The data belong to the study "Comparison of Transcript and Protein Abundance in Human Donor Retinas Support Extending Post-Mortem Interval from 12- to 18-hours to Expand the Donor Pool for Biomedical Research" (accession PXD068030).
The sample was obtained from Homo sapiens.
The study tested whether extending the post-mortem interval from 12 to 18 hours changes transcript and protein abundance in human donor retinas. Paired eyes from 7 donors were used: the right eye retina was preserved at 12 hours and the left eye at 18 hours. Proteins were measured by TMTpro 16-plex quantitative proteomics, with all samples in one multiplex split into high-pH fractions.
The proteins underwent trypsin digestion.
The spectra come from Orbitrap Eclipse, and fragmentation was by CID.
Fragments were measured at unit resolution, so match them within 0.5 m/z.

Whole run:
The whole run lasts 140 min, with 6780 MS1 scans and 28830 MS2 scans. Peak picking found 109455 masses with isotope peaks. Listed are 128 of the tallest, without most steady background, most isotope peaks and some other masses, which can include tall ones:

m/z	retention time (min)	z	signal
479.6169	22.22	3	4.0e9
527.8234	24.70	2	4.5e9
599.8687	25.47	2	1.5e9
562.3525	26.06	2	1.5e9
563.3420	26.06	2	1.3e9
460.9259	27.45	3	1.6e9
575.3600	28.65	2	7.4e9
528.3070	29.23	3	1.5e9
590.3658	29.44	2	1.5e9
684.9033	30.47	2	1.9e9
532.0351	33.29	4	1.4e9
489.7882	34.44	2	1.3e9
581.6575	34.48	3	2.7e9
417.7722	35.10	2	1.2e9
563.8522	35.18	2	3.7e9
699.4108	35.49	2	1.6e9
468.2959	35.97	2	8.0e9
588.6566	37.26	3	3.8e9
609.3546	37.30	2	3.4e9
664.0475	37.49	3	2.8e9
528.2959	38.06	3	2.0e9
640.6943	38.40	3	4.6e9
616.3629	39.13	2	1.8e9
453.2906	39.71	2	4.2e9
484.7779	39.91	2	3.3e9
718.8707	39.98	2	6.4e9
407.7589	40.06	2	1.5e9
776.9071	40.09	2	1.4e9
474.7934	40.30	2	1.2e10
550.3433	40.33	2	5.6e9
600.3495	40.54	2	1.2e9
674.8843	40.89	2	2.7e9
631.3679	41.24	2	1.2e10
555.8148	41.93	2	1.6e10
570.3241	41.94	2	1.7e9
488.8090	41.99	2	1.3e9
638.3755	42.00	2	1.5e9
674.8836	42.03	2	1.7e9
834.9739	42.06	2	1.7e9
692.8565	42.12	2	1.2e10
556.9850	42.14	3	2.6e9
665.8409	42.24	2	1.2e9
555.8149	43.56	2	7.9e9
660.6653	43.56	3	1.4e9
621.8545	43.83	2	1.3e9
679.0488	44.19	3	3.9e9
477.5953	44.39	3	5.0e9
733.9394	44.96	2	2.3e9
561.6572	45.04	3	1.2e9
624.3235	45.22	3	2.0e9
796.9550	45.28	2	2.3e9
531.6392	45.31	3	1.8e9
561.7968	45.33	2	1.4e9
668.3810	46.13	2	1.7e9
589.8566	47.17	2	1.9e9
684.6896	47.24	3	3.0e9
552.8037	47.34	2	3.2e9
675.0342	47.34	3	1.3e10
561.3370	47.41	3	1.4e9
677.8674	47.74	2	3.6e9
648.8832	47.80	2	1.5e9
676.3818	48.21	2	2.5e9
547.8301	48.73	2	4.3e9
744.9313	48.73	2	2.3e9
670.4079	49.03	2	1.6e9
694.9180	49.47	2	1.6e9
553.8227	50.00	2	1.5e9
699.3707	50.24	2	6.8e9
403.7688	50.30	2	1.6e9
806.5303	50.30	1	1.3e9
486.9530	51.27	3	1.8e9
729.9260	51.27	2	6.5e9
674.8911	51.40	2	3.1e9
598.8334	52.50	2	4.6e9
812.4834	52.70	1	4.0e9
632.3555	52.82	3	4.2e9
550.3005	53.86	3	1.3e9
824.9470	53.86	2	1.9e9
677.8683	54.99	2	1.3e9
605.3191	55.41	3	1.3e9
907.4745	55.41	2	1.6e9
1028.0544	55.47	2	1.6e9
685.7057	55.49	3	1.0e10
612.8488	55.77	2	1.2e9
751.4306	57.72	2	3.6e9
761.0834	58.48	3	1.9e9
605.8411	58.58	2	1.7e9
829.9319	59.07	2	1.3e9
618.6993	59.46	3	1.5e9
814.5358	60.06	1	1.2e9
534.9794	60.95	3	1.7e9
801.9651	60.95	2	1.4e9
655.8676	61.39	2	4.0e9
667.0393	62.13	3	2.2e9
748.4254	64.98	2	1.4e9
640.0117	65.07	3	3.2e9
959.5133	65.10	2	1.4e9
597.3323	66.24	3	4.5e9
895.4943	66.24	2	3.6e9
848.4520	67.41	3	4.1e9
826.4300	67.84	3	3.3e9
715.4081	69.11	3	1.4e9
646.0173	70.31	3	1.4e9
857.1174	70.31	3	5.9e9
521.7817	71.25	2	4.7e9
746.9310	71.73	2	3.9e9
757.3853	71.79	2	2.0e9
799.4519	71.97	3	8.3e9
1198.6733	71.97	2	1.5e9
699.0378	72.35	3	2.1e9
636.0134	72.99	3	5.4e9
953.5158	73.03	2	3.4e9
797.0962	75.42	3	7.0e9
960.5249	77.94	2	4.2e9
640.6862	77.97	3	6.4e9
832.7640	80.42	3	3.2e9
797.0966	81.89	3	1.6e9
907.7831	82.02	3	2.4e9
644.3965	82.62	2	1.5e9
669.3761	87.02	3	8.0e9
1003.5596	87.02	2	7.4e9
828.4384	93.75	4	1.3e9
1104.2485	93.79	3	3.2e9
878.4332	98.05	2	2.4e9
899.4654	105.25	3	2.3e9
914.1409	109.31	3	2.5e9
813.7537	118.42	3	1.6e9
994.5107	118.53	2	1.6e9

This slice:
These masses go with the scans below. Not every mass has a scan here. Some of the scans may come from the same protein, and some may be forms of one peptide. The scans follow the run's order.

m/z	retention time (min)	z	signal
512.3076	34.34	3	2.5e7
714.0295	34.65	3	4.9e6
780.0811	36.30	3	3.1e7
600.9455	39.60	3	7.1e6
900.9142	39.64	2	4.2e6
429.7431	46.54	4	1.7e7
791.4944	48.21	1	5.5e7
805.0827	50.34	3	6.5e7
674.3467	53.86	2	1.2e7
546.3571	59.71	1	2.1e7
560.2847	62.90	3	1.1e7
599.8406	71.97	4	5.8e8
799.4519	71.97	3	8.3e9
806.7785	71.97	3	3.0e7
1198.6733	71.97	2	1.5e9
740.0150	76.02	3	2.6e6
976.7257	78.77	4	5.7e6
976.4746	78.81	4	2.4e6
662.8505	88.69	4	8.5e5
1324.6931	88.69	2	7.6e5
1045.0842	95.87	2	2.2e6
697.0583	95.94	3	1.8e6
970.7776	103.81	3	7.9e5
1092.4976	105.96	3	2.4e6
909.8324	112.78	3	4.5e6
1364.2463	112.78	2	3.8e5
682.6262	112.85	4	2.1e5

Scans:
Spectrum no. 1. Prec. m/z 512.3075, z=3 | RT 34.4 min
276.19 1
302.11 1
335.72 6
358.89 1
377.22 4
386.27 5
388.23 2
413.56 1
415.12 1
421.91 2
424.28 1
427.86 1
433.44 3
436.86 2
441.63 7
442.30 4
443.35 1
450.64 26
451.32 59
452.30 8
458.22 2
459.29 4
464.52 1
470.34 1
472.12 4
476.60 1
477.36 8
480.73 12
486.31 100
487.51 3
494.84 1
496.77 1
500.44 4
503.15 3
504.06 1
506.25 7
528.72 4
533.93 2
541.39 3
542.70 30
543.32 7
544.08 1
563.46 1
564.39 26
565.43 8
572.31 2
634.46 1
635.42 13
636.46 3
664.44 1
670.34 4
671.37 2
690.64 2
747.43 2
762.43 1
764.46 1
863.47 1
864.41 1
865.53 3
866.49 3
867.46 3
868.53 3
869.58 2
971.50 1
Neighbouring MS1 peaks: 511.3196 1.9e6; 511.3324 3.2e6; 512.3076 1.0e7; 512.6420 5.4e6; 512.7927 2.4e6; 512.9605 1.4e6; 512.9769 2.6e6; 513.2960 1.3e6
Annotation: 451.32 (y1) | 564.39 (y2) | 635.42 (y3) | 865.53 (y5) | 442.30 (b1) | 541.39 (b2) | 670.34 (b3) | 335.72 (b3²⁺) | 386.27 (b4²⁺) | 450.64 (b5²⁺) | 486.31 (b6²⁺) | 542.70 (b7²⁺) | 377.22 (b4-H2O²⁺) | 443.35 (b1+i) | 452.30 (y1+i) | 565.43 (y2+i) | 636.46 (y3+i) | 671.37 (b3+i)
Interpretation: [TMTpro]-HVETEALK[TMTpro]
Match probability: 99%

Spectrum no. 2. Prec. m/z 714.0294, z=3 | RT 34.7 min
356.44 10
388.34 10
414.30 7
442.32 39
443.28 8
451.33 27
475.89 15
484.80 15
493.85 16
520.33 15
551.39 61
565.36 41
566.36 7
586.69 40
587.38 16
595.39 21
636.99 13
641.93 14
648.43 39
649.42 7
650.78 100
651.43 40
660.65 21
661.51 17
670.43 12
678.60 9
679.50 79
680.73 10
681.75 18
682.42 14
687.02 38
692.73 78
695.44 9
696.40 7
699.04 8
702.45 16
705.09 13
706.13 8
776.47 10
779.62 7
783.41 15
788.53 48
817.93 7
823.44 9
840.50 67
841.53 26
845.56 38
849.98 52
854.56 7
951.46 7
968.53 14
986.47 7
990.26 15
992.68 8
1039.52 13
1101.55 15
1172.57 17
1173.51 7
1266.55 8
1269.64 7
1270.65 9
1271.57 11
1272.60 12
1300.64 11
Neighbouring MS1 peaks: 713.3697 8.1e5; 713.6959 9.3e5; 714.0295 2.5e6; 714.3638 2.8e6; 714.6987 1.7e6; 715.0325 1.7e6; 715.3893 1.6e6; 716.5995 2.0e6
Annotation: 451.33 (y1) | 565.36 (y2) | 783.41 (y4) | 840.50 (y5) | 968.53 (y6) | 1039.52 (y7) | 520.33 (y7²⁺) | 849.98 (y14²⁺) | 442.32 (b1) | 356.44 (b4²⁺) | 986.47 (b7) | 493.85 (b7²⁺) | 1101.55 (b8) | 551.39 (b8²⁺) | 1172.57 (b9) | 586.69 (b9²⁺) | 1300.64 (b10) | 650.78 (b10²⁺) | 679.50 (b11²⁺) | 788.53 (b13²⁺) | 845.56 (b14²⁺) | 823.44 (y5-NH3) | 951.46 (y6-NH3) | 670.43 (b11-H2O²⁺) | 414.30 (a1) | 484.80 (y6²⁺ or b7-H2O²⁺) | 641.93 (y10²⁺ or b10-H2O²⁺) | 443.28 (b1+i) | 566.36 (y2+i) | 841.53 (y5+i) | 1173.51 (b9+i)
Interpretation: [TMTpro]-HPGDFGADAQGAM[Oxidation]NK[TMTpro]
Match probability: 99%

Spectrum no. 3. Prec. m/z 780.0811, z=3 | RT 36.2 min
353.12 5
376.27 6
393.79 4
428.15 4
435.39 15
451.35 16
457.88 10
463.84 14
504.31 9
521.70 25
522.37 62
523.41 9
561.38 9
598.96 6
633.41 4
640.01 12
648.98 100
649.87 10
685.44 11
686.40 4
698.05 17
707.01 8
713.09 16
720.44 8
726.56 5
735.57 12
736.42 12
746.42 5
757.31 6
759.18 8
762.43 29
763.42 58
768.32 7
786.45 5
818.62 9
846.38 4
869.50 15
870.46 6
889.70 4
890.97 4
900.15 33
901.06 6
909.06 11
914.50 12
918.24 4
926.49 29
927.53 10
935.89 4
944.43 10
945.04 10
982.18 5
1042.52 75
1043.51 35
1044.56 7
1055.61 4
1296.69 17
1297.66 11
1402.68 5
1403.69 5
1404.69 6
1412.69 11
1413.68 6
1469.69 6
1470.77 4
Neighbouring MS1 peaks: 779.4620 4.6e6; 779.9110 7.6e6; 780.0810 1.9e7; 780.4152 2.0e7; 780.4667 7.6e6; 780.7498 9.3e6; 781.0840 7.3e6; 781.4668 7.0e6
Annotation: 451.35 (y1) | 522.37 (y2) | 685.44 (y3) | 869.50 (y5) | 435.39 (y5²⁺) | 926.49 (y6) | 463.84 (y6²⁺) | 1055.61 (y7) | 1296.69 (y10) | 648.98 (y10²⁺) | 713.09 (y11²⁺) | 889.70 (y14²⁺) | 918.24 (y15²⁺) | 982.18 (y16²⁺) | 376.27 (b1) | 504.31 (b2) | 786.45 (b5) | 914.50 (b6) | 457.88 (b6²⁺) | 1042.52 (b7) | 598.96 (b9²⁺) | 1412.69 (b11) | 707.01 (b11²⁺) | 1469.69 (b12) | 735.57 (b12²⁺) | 944.43 (b16²⁺) | 640.01 (y10-H2O²⁺) | 633.41 (b10-H2O²⁺) | 698.05 (b11-H2O²⁺) | 726.56 (b12-H2O²⁺) | 818.62 (b14-H2O²⁺) | 900.15 (b15-H2O²⁺) | 561.38 (b3 or b8-H2O²⁺) | 909.06 (b15²⁺ or y15-H2O²⁺) | 523.41 (y2+i) | 686.40 (y3+i) | 870.46 (y5+i) | 927.53 (y6+i) | 1043.51 (b7+i) | 1297.66 (y10+i) | 1413.68 (b11+i) | 1470.77 (b12+i)
Interpretation: [TMTpro]-AQGPQQQPGSEGPSYAK[TMTpro]
Match probability: 99%

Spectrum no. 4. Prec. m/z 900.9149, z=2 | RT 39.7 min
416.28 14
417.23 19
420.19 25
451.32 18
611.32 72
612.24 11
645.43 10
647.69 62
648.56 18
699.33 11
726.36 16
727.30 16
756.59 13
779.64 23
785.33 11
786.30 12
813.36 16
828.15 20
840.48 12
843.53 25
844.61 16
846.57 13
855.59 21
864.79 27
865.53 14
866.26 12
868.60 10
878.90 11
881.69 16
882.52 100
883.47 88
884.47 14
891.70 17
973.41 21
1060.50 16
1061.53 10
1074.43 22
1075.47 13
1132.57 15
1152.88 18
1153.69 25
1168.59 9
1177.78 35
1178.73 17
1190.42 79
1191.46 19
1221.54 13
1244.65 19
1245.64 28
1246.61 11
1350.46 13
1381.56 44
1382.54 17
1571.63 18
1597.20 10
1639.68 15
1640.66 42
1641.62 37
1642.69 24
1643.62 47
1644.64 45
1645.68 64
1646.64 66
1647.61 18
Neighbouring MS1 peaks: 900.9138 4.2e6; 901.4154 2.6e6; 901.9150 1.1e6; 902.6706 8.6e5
Annotation: 451.32 (y1) | 611.32 (y2) | 726.36 (y3) | 813.36 (y4) | 973.41 (y5) | 1074.43 (y6) | 1221.54 (y7) | 1381.56 (y8) | 420.19 (b1) | 727.30 (b3) | 1190.42 (b7) | 1350.46 (b8) | 699.33 (a3) | 612.24 (y2+i) | 1191.46 (b7+i) | 1382.54 (y8+i)
Interpretation: [TMTpro]-DC[Carbamidomethyl]FTC[Carbamidomethyl]SN[Deamidated]C[Carbamidomethyl]K[TMTpro]
Match probability: 99%

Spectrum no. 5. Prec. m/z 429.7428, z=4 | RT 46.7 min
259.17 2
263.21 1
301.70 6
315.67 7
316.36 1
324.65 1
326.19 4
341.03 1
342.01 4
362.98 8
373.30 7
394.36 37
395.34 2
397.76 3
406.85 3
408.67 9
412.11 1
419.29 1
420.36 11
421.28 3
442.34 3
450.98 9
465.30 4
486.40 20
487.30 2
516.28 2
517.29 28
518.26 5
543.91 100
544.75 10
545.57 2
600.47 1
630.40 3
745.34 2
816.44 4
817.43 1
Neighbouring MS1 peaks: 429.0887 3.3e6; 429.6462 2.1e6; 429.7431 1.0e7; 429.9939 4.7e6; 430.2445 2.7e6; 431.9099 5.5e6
Annotation: 394.36 (y7²⁺) | 450.98 (y8²⁺) | 486.40 (y9²⁺) | 543.91 (y10²⁺) | 420.36 (b1) | 517.29 (b2) | 630.40 (b3) | 745.34 (b4) | 816.44 (b5) | 408.67 (b5²⁺) | 465.30 (b6²⁺) | 421.28 (b1+i) | 518.26 (b2+i) | 817.43 (b5+i)
Interpretation: [TMTpro]-DPLDALPVHHAAR
Match probability: 99%

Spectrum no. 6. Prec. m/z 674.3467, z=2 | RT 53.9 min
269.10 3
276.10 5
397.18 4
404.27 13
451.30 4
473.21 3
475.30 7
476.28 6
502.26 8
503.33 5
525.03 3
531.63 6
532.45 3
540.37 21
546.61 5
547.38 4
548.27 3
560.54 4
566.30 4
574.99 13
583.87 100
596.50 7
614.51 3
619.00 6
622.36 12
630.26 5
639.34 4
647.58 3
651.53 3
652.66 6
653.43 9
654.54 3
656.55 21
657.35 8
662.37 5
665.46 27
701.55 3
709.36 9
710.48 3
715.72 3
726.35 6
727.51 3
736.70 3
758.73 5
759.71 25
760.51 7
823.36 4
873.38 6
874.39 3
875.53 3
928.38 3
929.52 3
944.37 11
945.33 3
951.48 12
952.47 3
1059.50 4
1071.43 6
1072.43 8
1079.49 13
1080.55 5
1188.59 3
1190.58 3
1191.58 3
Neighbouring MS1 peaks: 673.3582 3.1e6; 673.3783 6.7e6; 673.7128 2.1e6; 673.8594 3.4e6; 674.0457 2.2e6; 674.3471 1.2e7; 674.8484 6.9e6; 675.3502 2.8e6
Annotation: 269.10 (y2) | 397.18 (y3) | 639.34 (y5) | 726.35 (y6) | 873.38 (y7) | 944.37 (y8) | 404.27 (b1) | 475.30 (b2) | 622.36 (b3) | 709.36 (b4) | 823.36 (b5) | 951.48 (b6) | 1079.49 (b7) | 665.46 (precursor-H2O²⁺) | 710.48 (b4+i) | 727.51 (y6+i) | 874.39 (y7+i) | 945.33 (y8+i) | 952.47 (b6+i) | 1080.55 (b7+i)
Interpretation: [TMTpro]-VAFSNQQSY
Match probability: 99%

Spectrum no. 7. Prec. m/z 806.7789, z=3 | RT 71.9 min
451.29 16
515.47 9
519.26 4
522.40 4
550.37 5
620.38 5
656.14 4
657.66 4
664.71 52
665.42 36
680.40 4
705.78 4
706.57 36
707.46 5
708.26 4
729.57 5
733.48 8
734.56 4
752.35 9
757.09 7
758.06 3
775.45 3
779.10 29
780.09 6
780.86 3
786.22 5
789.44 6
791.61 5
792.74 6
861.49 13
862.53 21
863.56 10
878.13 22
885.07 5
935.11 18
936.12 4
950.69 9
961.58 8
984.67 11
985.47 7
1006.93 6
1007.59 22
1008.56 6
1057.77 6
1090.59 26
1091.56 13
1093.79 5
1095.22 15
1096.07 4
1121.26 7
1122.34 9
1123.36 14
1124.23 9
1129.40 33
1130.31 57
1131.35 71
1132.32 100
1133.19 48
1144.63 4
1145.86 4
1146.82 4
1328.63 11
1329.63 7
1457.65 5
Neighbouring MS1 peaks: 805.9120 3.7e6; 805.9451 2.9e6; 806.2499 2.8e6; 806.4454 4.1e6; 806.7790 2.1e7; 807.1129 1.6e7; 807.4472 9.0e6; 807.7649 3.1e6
Annotation: no assignments
Interpretation: no confident match

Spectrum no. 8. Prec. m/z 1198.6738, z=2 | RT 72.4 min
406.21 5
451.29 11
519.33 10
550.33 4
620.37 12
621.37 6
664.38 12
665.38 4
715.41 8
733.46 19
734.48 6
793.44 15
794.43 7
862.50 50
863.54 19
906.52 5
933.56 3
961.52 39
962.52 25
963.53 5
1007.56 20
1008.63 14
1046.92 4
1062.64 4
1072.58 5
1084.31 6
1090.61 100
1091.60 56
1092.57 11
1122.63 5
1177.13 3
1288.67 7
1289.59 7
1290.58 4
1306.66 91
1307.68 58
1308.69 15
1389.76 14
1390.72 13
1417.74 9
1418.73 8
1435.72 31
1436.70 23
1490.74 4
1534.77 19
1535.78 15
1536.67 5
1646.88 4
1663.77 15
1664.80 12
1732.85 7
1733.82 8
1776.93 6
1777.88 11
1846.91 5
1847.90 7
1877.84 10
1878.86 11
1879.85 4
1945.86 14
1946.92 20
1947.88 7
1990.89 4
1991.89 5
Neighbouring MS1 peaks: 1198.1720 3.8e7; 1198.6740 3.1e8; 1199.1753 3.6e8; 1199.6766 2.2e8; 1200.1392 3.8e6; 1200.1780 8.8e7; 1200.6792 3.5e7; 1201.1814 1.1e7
Annotation: 451.29 (y1) | 550.33 (y2) | 664.38 (y3) | 793.44 (y4) | 906.52 (y5) | 1007.56 (y6) | 1122.63 (y7) | 1306.66 (y9) | 1435.72 (y10) | 1534.77 (y11) | 1663.77 (y12) | 1776.93 (y13) | 1877.84 (y14) | 406.21 (b1) | 519.33 (b2) | 620.37 (b3) | 733.46 (b4) | 862.50 (b5) | 961.52 (b6) | 1090.61 (b7) | 1389.76 (b10) | 1490.74 (b11) | 1732.85 (b13) | 1846.91 (b14) | 1945.86 (b15) | 1288.67 (y9-H2O) | 1289.59 (y9-NH3) | 1417.74 (y10-H2O) | 1646.88 (y12-NH3) | 715.41 (b4-H2O) | 1072.58 (b7-H2O) | 933.56 (a6) | 1062.64 (a7) | 621.37 (b3+i) | 665.38 (y3+i) | 734.48 (b4+i) | 794.43 (y4+i) | 863.54 (b5+i) | 962.52 (b6+i) | 1008.63 (y6+i) | 1091.60 (b7+i) | 1290.58 (y9-NH3+i) | 1307.68 (y9+i) | 1390.72 (b10+i) | 1436.70 (y10+i) | 1535.78 (y11+i) | 1664.80 (y12+i) | 1733.82 (b13+i) | 1847.90 (b14+i) | 1878.86 (y14+i) | 1946.92 (b15+i)
Interpretation: [TMTpro]-TITLEVEPSDTIENVK[TMTpro]
Match probability: 99%

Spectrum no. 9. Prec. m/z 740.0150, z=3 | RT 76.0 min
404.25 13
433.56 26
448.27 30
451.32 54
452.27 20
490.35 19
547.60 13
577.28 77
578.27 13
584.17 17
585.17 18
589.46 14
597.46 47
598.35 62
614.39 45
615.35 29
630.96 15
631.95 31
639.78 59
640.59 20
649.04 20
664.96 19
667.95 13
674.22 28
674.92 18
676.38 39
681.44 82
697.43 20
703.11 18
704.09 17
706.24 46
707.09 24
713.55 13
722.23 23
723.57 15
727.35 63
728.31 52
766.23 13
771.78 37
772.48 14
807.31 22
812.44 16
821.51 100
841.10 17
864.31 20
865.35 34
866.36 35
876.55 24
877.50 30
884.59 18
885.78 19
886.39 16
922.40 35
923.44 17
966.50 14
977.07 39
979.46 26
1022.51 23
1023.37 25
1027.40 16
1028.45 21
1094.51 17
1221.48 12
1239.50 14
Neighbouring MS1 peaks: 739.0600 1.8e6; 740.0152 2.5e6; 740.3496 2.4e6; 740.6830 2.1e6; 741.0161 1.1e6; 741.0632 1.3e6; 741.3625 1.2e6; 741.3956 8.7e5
Annotation: 448.27 (y3) | 577.28 (y4) | 676.38 (y5) | 807.31 (y6) | 922.40 (y7) | 1023.37 (y8) | 1239.50 (y10) | 404.25 (b1) | 866.36 (b5) | 979.46 (b6) | 1094.51 (b7) | 598.35 (b8²⁺) | 649.04 (b9²⁺) | 706.24 (b10²⁺) | 771.78 (b11²⁺) | 821.51 (b12²⁺) | 886.39 (b13²⁺) | 1022.51 (b15²⁺) | 589.46 (b8-H2O²⁺) | 639.78 (b9-H2O²⁺) | 697.43 (b10-H2O²⁺) | 812.44 (b12-H2O²⁺) | 578.27 (y4+i) | 923.44 (y7+i)
Interpretation: [TMTpro]-VGC[Carbamidomethyl]NMLDTTDMVEC[Carbamidomethyl]LR
Match probability: 99%

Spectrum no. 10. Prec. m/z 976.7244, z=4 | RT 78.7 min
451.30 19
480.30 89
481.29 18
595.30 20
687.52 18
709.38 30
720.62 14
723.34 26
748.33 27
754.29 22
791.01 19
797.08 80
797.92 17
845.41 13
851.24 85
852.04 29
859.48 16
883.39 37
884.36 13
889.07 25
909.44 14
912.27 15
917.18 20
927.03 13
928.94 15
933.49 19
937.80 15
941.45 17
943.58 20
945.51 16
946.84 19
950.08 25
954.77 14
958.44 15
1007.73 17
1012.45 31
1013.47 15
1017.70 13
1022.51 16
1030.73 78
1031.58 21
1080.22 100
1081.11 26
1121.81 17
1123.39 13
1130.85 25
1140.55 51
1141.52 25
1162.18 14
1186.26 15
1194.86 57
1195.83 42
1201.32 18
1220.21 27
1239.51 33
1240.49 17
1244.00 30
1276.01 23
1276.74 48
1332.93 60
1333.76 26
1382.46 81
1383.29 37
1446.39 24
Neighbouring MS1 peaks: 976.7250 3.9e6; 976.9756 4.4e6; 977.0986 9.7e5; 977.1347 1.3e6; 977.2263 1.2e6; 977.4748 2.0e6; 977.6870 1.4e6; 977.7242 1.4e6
Annotation: 480.30 (y4) | 595.30 (y5) | 723.34 (y7) | 883.39 (y8) | 1012.45 (y9) | 1239.51 (y11) | 1162.18 (y31³⁺) | 859.48 (b6) | 1022.51 (b7) | 909.44 (b14²⁺) | 1030.73 (b16²⁺) | 1080.22 (b17²⁺) | 1130.85 (b18²⁺) | 1194.86 (b19²⁺) | 1276.01 (b20²⁺) | 1332.93 (b21²⁺) | 1382.46 (b22²⁺) | 1446.39 (b23²⁺) | 1220.21 (b30³⁺) | 1244.00 (b31³⁺) | 1121.81 (b18-H2O²⁺) | 1140.55 (y10 or y20²⁺) | 481.29 (y4+i) | 884.36 (y8+i) | 1013.47 (y9+i) | 1240.49 (y11+i)
Interpretation: [TMTpro]-N[Deamidated]GATPLYLAC[Carbamidomethyl]QEGHLEVTQYLVQEC[Carbamidomethyl]GADPHAR via the M+1 peak
Match probability: 90%

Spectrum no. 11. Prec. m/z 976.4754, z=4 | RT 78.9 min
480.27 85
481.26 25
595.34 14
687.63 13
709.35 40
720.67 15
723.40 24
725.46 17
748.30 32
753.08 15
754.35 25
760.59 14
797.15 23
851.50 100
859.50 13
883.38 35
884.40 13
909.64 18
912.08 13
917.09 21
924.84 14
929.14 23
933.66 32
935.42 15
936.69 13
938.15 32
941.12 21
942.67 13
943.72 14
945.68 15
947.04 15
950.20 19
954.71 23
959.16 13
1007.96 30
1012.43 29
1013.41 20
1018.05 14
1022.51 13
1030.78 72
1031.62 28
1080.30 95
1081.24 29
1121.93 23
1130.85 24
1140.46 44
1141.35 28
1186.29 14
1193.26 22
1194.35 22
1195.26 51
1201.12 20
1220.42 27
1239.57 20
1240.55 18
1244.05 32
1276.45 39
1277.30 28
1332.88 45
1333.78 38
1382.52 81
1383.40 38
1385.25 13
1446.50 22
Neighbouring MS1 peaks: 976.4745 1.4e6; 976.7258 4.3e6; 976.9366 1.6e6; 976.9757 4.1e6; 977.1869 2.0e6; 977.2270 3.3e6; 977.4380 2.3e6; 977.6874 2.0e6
Annotation: 480.27 (y4) | 595.34 (y5) | 723.40 (y7) | 883.38 (y8) | 1012.43 (y9) | 1140.46 (y10) | 1239.57 (y11) | 859.50 (b6) | 1022.51 (b7) | 909.64 (b14²⁺) | 1030.78 (b16²⁺) | 1080.30 (b17²⁺) | 1130.85 (b18²⁺) | 1276.45 (b20²⁺) | 1332.88 (b21²⁺) | 1382.52 (b22²⁺) | 1446.50 (b23²⁺) | 481.26 (y4+i) | 884.40 (y8+i) | 1013.41 (y9+i) | 1141.35 (y10+i) | 1240.55 (y11+i)
Interpretation: [TMTpro]-N[Deamidated]GATPLYLAC[Carbamidomethyl]QEGHLEVTQYLVQEC[Carbamidomethyl]GADPHAR
Match probability: 95%

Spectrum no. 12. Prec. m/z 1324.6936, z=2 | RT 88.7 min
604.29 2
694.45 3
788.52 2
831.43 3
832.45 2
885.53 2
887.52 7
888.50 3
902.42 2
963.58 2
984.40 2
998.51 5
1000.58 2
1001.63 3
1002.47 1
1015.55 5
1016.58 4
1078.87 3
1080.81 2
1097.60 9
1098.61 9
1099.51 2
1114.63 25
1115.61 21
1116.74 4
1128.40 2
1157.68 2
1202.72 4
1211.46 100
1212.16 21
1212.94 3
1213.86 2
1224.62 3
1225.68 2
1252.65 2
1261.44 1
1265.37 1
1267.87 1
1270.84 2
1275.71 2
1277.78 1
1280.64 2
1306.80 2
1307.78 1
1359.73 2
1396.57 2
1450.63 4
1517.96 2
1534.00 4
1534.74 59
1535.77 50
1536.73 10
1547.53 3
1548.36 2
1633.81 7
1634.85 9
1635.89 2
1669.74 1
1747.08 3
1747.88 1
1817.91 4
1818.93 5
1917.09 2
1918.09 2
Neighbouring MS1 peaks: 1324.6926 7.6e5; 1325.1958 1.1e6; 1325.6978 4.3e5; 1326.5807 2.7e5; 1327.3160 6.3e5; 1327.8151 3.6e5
Annotation: 694.45 (y3) | 1534.74 (y10) | 1633.81 (y11) | 1817.91 (y13) | 1211.46 (y18²⁺) | 831.43 (b7) | 902.42 (b8) | 1015.55 (b9) | 1114.63 (b10) | 998.51 (b9-NH3) | 1097.60 (b10-NH3) | 1450.63 (b13-H2O) | 1016.58 (b9+i) | 1115.61 (b10+i) | 1535.77 (y10+i) | 1634.85 (y11+i) | 1818.93 (y13+i)
Interpretation: NIPPYFVALVPQEEELDDQK[TMTpro]
Match probability: 90%

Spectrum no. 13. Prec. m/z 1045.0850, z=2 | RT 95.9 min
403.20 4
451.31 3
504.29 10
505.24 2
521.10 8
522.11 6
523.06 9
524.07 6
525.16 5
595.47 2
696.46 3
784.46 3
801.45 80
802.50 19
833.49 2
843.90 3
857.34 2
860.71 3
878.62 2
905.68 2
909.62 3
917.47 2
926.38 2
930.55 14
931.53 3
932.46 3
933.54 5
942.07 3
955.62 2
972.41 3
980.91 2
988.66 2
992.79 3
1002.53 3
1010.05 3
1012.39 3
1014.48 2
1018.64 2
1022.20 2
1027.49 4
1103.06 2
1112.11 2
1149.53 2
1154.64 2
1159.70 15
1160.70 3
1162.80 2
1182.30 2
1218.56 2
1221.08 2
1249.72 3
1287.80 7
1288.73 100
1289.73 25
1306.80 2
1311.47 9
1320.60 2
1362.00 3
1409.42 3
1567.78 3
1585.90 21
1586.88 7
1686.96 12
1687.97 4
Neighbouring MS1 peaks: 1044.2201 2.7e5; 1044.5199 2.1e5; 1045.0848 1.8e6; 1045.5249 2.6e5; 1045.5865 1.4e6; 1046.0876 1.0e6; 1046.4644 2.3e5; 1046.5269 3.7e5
Annotation: 403.20 (y4) | 504.29 (y5) | 801.45 (y8) | 930.55 (y9) | 933.54 (b6) | 1159.70 (b8) | 1288.73 (b9) | 1585.90 (b12) | 1686.96 (b13) | 505.24 (y5+i) | 802.50 (y8+i) | 931.53 (y9+i) | 1160.70 (b8+i) | 1289.73 (b9+i) | 1586.88 (b12+i) | 1687.97 (b13+i)
Interpretation: [TMTpro]-LGLESEILEPSITPVTS
Match probability: 90%

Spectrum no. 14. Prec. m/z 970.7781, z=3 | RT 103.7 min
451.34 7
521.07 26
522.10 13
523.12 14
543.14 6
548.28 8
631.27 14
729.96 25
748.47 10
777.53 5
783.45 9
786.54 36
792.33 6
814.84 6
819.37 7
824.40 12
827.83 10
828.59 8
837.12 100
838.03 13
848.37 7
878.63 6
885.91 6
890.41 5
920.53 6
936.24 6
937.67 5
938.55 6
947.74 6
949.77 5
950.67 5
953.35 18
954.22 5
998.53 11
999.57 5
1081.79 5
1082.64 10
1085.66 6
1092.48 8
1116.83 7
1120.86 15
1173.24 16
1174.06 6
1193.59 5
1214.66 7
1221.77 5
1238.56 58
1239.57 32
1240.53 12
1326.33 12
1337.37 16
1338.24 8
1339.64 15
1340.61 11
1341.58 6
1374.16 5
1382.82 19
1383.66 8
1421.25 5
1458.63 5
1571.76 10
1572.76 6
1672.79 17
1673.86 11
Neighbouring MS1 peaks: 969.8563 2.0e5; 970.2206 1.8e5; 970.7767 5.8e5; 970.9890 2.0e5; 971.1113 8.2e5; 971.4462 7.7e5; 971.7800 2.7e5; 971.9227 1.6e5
Annotation: 548.28 (y4) | 748.47 (y6) | 1238.56 (y10) | 1339.64 (y11) | 783.45 (b4) | 998.53 (b6) | 1085.66 (b7) | 1214.66 (b8) | 1458.63 (b10) | 729.96 (b10²⁺) | 1571.76 (b11) | 786.54 (b11²⁺) | 1672.79 (b12) | 837.12 (b12²⁺) | 1326.33 (b20²⁺) | 1382.82 (b21²⁺) | 1193.59 (y20-H2O²⁺) | 777.53 (b11-H2O²⁺) | 827.83 (b12-H2O²⁺) | 1173.24 (b18-H2O²⁺) | 999.57 (b6+i) | 1239.57 (y10+i) | 1340.61 (y11+i) | 1572.76 (b11+i) | 1673.86 (b12+i)
Interpretation: [TMTpro]-AMFESQSEDELTPFDMSIQC[Carbamidomethyl]IQ
Match probability: 90%

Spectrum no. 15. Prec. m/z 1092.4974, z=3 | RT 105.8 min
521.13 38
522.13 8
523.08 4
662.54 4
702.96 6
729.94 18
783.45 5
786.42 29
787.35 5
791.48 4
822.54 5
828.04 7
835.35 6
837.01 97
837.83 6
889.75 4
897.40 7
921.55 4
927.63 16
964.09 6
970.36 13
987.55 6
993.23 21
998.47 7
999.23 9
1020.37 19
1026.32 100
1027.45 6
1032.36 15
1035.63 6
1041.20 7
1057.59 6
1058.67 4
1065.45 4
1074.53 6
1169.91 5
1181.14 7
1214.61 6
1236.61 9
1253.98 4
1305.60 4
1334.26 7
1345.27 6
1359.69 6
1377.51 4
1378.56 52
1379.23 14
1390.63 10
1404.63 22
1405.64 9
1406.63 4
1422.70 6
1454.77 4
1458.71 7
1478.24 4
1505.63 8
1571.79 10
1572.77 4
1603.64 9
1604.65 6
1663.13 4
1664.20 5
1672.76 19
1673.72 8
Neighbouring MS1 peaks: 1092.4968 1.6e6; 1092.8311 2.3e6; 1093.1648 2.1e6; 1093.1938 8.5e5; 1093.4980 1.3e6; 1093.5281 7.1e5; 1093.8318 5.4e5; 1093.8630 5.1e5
Relative to scan 14, the neutral mass is about 365.16 Da heavier. Shared peaks include that scan's b6, b8, b10, b10²⁺, b11, b11²⁺, b12 and b12²⁺. Moved by the same mass: that scan's y10 to 1603.64 (y13 here).
Annotation: 897.40 (y7) | 1359.69 (y11) | 1603.64 (y13) | 783.45 (b4) | 998.47 (b6) | 1214.61 (b8) | 1458.71 (b10) | 729.94 (b10²⁺) | 1571.79 (b11) | 786.42 (b11²⁺) | 1672.76 (b12) | 837.01 (b12²⁺) | 1253.98 (b19²⁺) | 1334.26 (b20²⁺) | 1390.63 (b21²⁺) | 1454.77 (b22²⁺) | 828.04 (b12-H2O²⁺) | 1181.14 (b18-H2O²⁺) | 1572.77 (b11+i) | 1604.65 (y13+i) | 1673.72 (b12+i)
Interpretation: [TMTpro]-AMFESQSEDELTPFDM[Oxidation]SIQC[Carbamidomethyl]IQSVY
Match probability: 80%
Lower-ranked matches: [TMTpro]-AMFESQSEDELTP[Oxidation]FDMSIQC[Carbamidomethyl]IQSVY - 5%
Positional isomers that this scan does not fully resolve.

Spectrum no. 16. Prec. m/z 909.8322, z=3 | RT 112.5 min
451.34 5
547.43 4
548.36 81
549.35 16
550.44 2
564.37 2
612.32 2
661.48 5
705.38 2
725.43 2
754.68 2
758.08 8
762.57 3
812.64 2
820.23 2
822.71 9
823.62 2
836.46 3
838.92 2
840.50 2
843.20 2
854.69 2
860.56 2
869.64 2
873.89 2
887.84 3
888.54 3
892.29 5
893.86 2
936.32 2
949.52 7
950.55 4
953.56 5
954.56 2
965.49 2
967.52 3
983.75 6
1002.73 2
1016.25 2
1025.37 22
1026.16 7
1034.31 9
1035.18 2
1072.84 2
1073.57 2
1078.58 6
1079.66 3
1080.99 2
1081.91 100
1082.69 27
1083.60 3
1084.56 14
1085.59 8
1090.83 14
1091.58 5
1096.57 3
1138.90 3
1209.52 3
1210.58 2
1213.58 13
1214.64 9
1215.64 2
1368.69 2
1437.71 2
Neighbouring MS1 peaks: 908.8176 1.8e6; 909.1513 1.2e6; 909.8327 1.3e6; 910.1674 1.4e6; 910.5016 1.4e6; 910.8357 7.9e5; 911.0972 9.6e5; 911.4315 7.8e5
Annotation: 451.34 (y1) | 548.36 (y2) | 661.48 (y3) | 762.57 (y4) | 758.08 (y11²⁺) | 822.71 (y12²⁺) | 612.32 (b6) | 725.43 (b7) | 840.50 (b8) | 953.56 (b9) | 1084.56 (b10) | 1213.58 (b11) | 1034.31 (b19²⁺) | 1090.83 (b20²⁺) | 1081.91 (b20-H2O²⁺) | 1025.37 (b19-H2O²⁺ or b19-NH3²⁺) | 549.35 (y2+i) | 954.56 (b9+i) | 1085.59 (b10+i) | 1214.64 (b11+i)
Interpretation: NLEALALDLMEPEQAVDLTLPK[TMTpro]
Match probability: 90%

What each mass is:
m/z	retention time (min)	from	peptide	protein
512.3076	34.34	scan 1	[TMTpro]-HVETEALK[TMTpro]	ESPN
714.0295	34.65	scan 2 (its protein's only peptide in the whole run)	[TMTpro]-HPGDFGADAQGAM[Oxidation]NK[TMTpro]	MB (rests on one peptide)
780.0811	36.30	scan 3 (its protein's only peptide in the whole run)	[TMTpro]-AQGPQQQPGSEGPSYAK[TMTpro]	TIMM50 (rests on one peptide)
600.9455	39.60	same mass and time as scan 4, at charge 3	[TMTpro]-DC[Carbamidomethyl]FTC[Carbamidomethyl]SN[Deamidated]C[Carbamidomethyl]K[TMTpro]	FHL1
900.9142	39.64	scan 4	[TMTpro]-DC[Carbamidomethyl]FTC[Carbamidomethyl]SN[Deamidated]C[Carbamidomethyl]K[TMTpro]	FHL1
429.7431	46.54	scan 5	[TMTpro]-DPLDALPVHHAAR	ESPN
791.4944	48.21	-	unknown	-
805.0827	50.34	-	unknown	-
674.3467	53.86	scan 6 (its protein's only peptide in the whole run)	[TMTpro]-VAFSNQQSY	CPEB3 (or a close relative) (rests on one peptide)
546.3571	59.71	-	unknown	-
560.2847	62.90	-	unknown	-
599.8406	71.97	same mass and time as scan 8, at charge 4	[TMTpro]-TITLEVEPSDTIENVK[TMTpro]	UBA52 (or a close relative)
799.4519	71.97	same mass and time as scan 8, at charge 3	[TMTpro]-TITLEVEPSDTIENVK[TMTpro]	UBA52 (or a close relative)
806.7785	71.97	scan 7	unknown	-
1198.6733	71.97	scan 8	[TMTpro]-TITLEVEPSDTIENVK[TMTpro]	UBA52 (or a close relative)
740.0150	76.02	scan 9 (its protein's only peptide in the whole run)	[TMTpro]-VGC[Carbamidomethyl]NMLDTTDMVEC[Carbamidomethyl]LR	NLGN4X (rests on one peptide)
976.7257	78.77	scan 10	[TMTpro]-N[Deamidated]GATPLYLAC[Carbamidomethyl]QEGHLEVTQYLVQEC[Carbamidomethyl]GADPHAR via the M+1 peak	ESPN
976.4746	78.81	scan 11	[TMTpro]-N[Deamidated]GATPLYLAC[Carbamidomethyl]QEGHLEVTQYLVQEC[Carbamidomethyl]GADPHAR	ESPN
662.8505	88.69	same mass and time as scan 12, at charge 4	NIPPYFVALVPQEEELDDQK[TMTpro]	XRCC6
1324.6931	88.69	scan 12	NIPPYFVALVPQEEELDDQK[TMTpro]	XRCC6
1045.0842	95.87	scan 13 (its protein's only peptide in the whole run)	[TMTpro]-LGLESEILEPSITPVTS	WBP4 (rests on one peptide)
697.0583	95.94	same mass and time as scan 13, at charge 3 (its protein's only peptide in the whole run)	[TMTpro]-LGLESEILEPSITPVTS	WBP4 (rests on one peptide)
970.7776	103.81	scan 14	[TMTpro]-AMFESQSEDELTPFDMSIQC[Carbamidomethyl]IQ	XRCC6
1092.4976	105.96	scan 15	[TMTpro]-AMFESQSEDELTPFDM[Oxidation]SIQC[Carbamidomethyl]IQSVY (site uncertain)	XRCC6
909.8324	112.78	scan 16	NLEALALDLMEPEQAVDLTLPK[TMTpro]	XRCC6
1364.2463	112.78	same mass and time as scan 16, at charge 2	NLEALALDLMEPEQAVDLTLPK[TMTpro]	XRCC6
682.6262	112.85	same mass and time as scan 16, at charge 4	NLEALALDLMEPEQAVDLTLPK[TMTpro]	XRCC6

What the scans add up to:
- Scans 1, 5, 10 and 11: 3 peptides of Espin (ESPN, B1AK53). These scans cover residues 33-45, 171-202 and 479-486 of its 854 residues.
- Scans 12, 14, 15 and 16: 4 peptides of X-ray repair cross-complementing protein 6 (XRCC6, P12956). These scans cover residues 47-71, 405-424 and 489-510 of its 609 residues.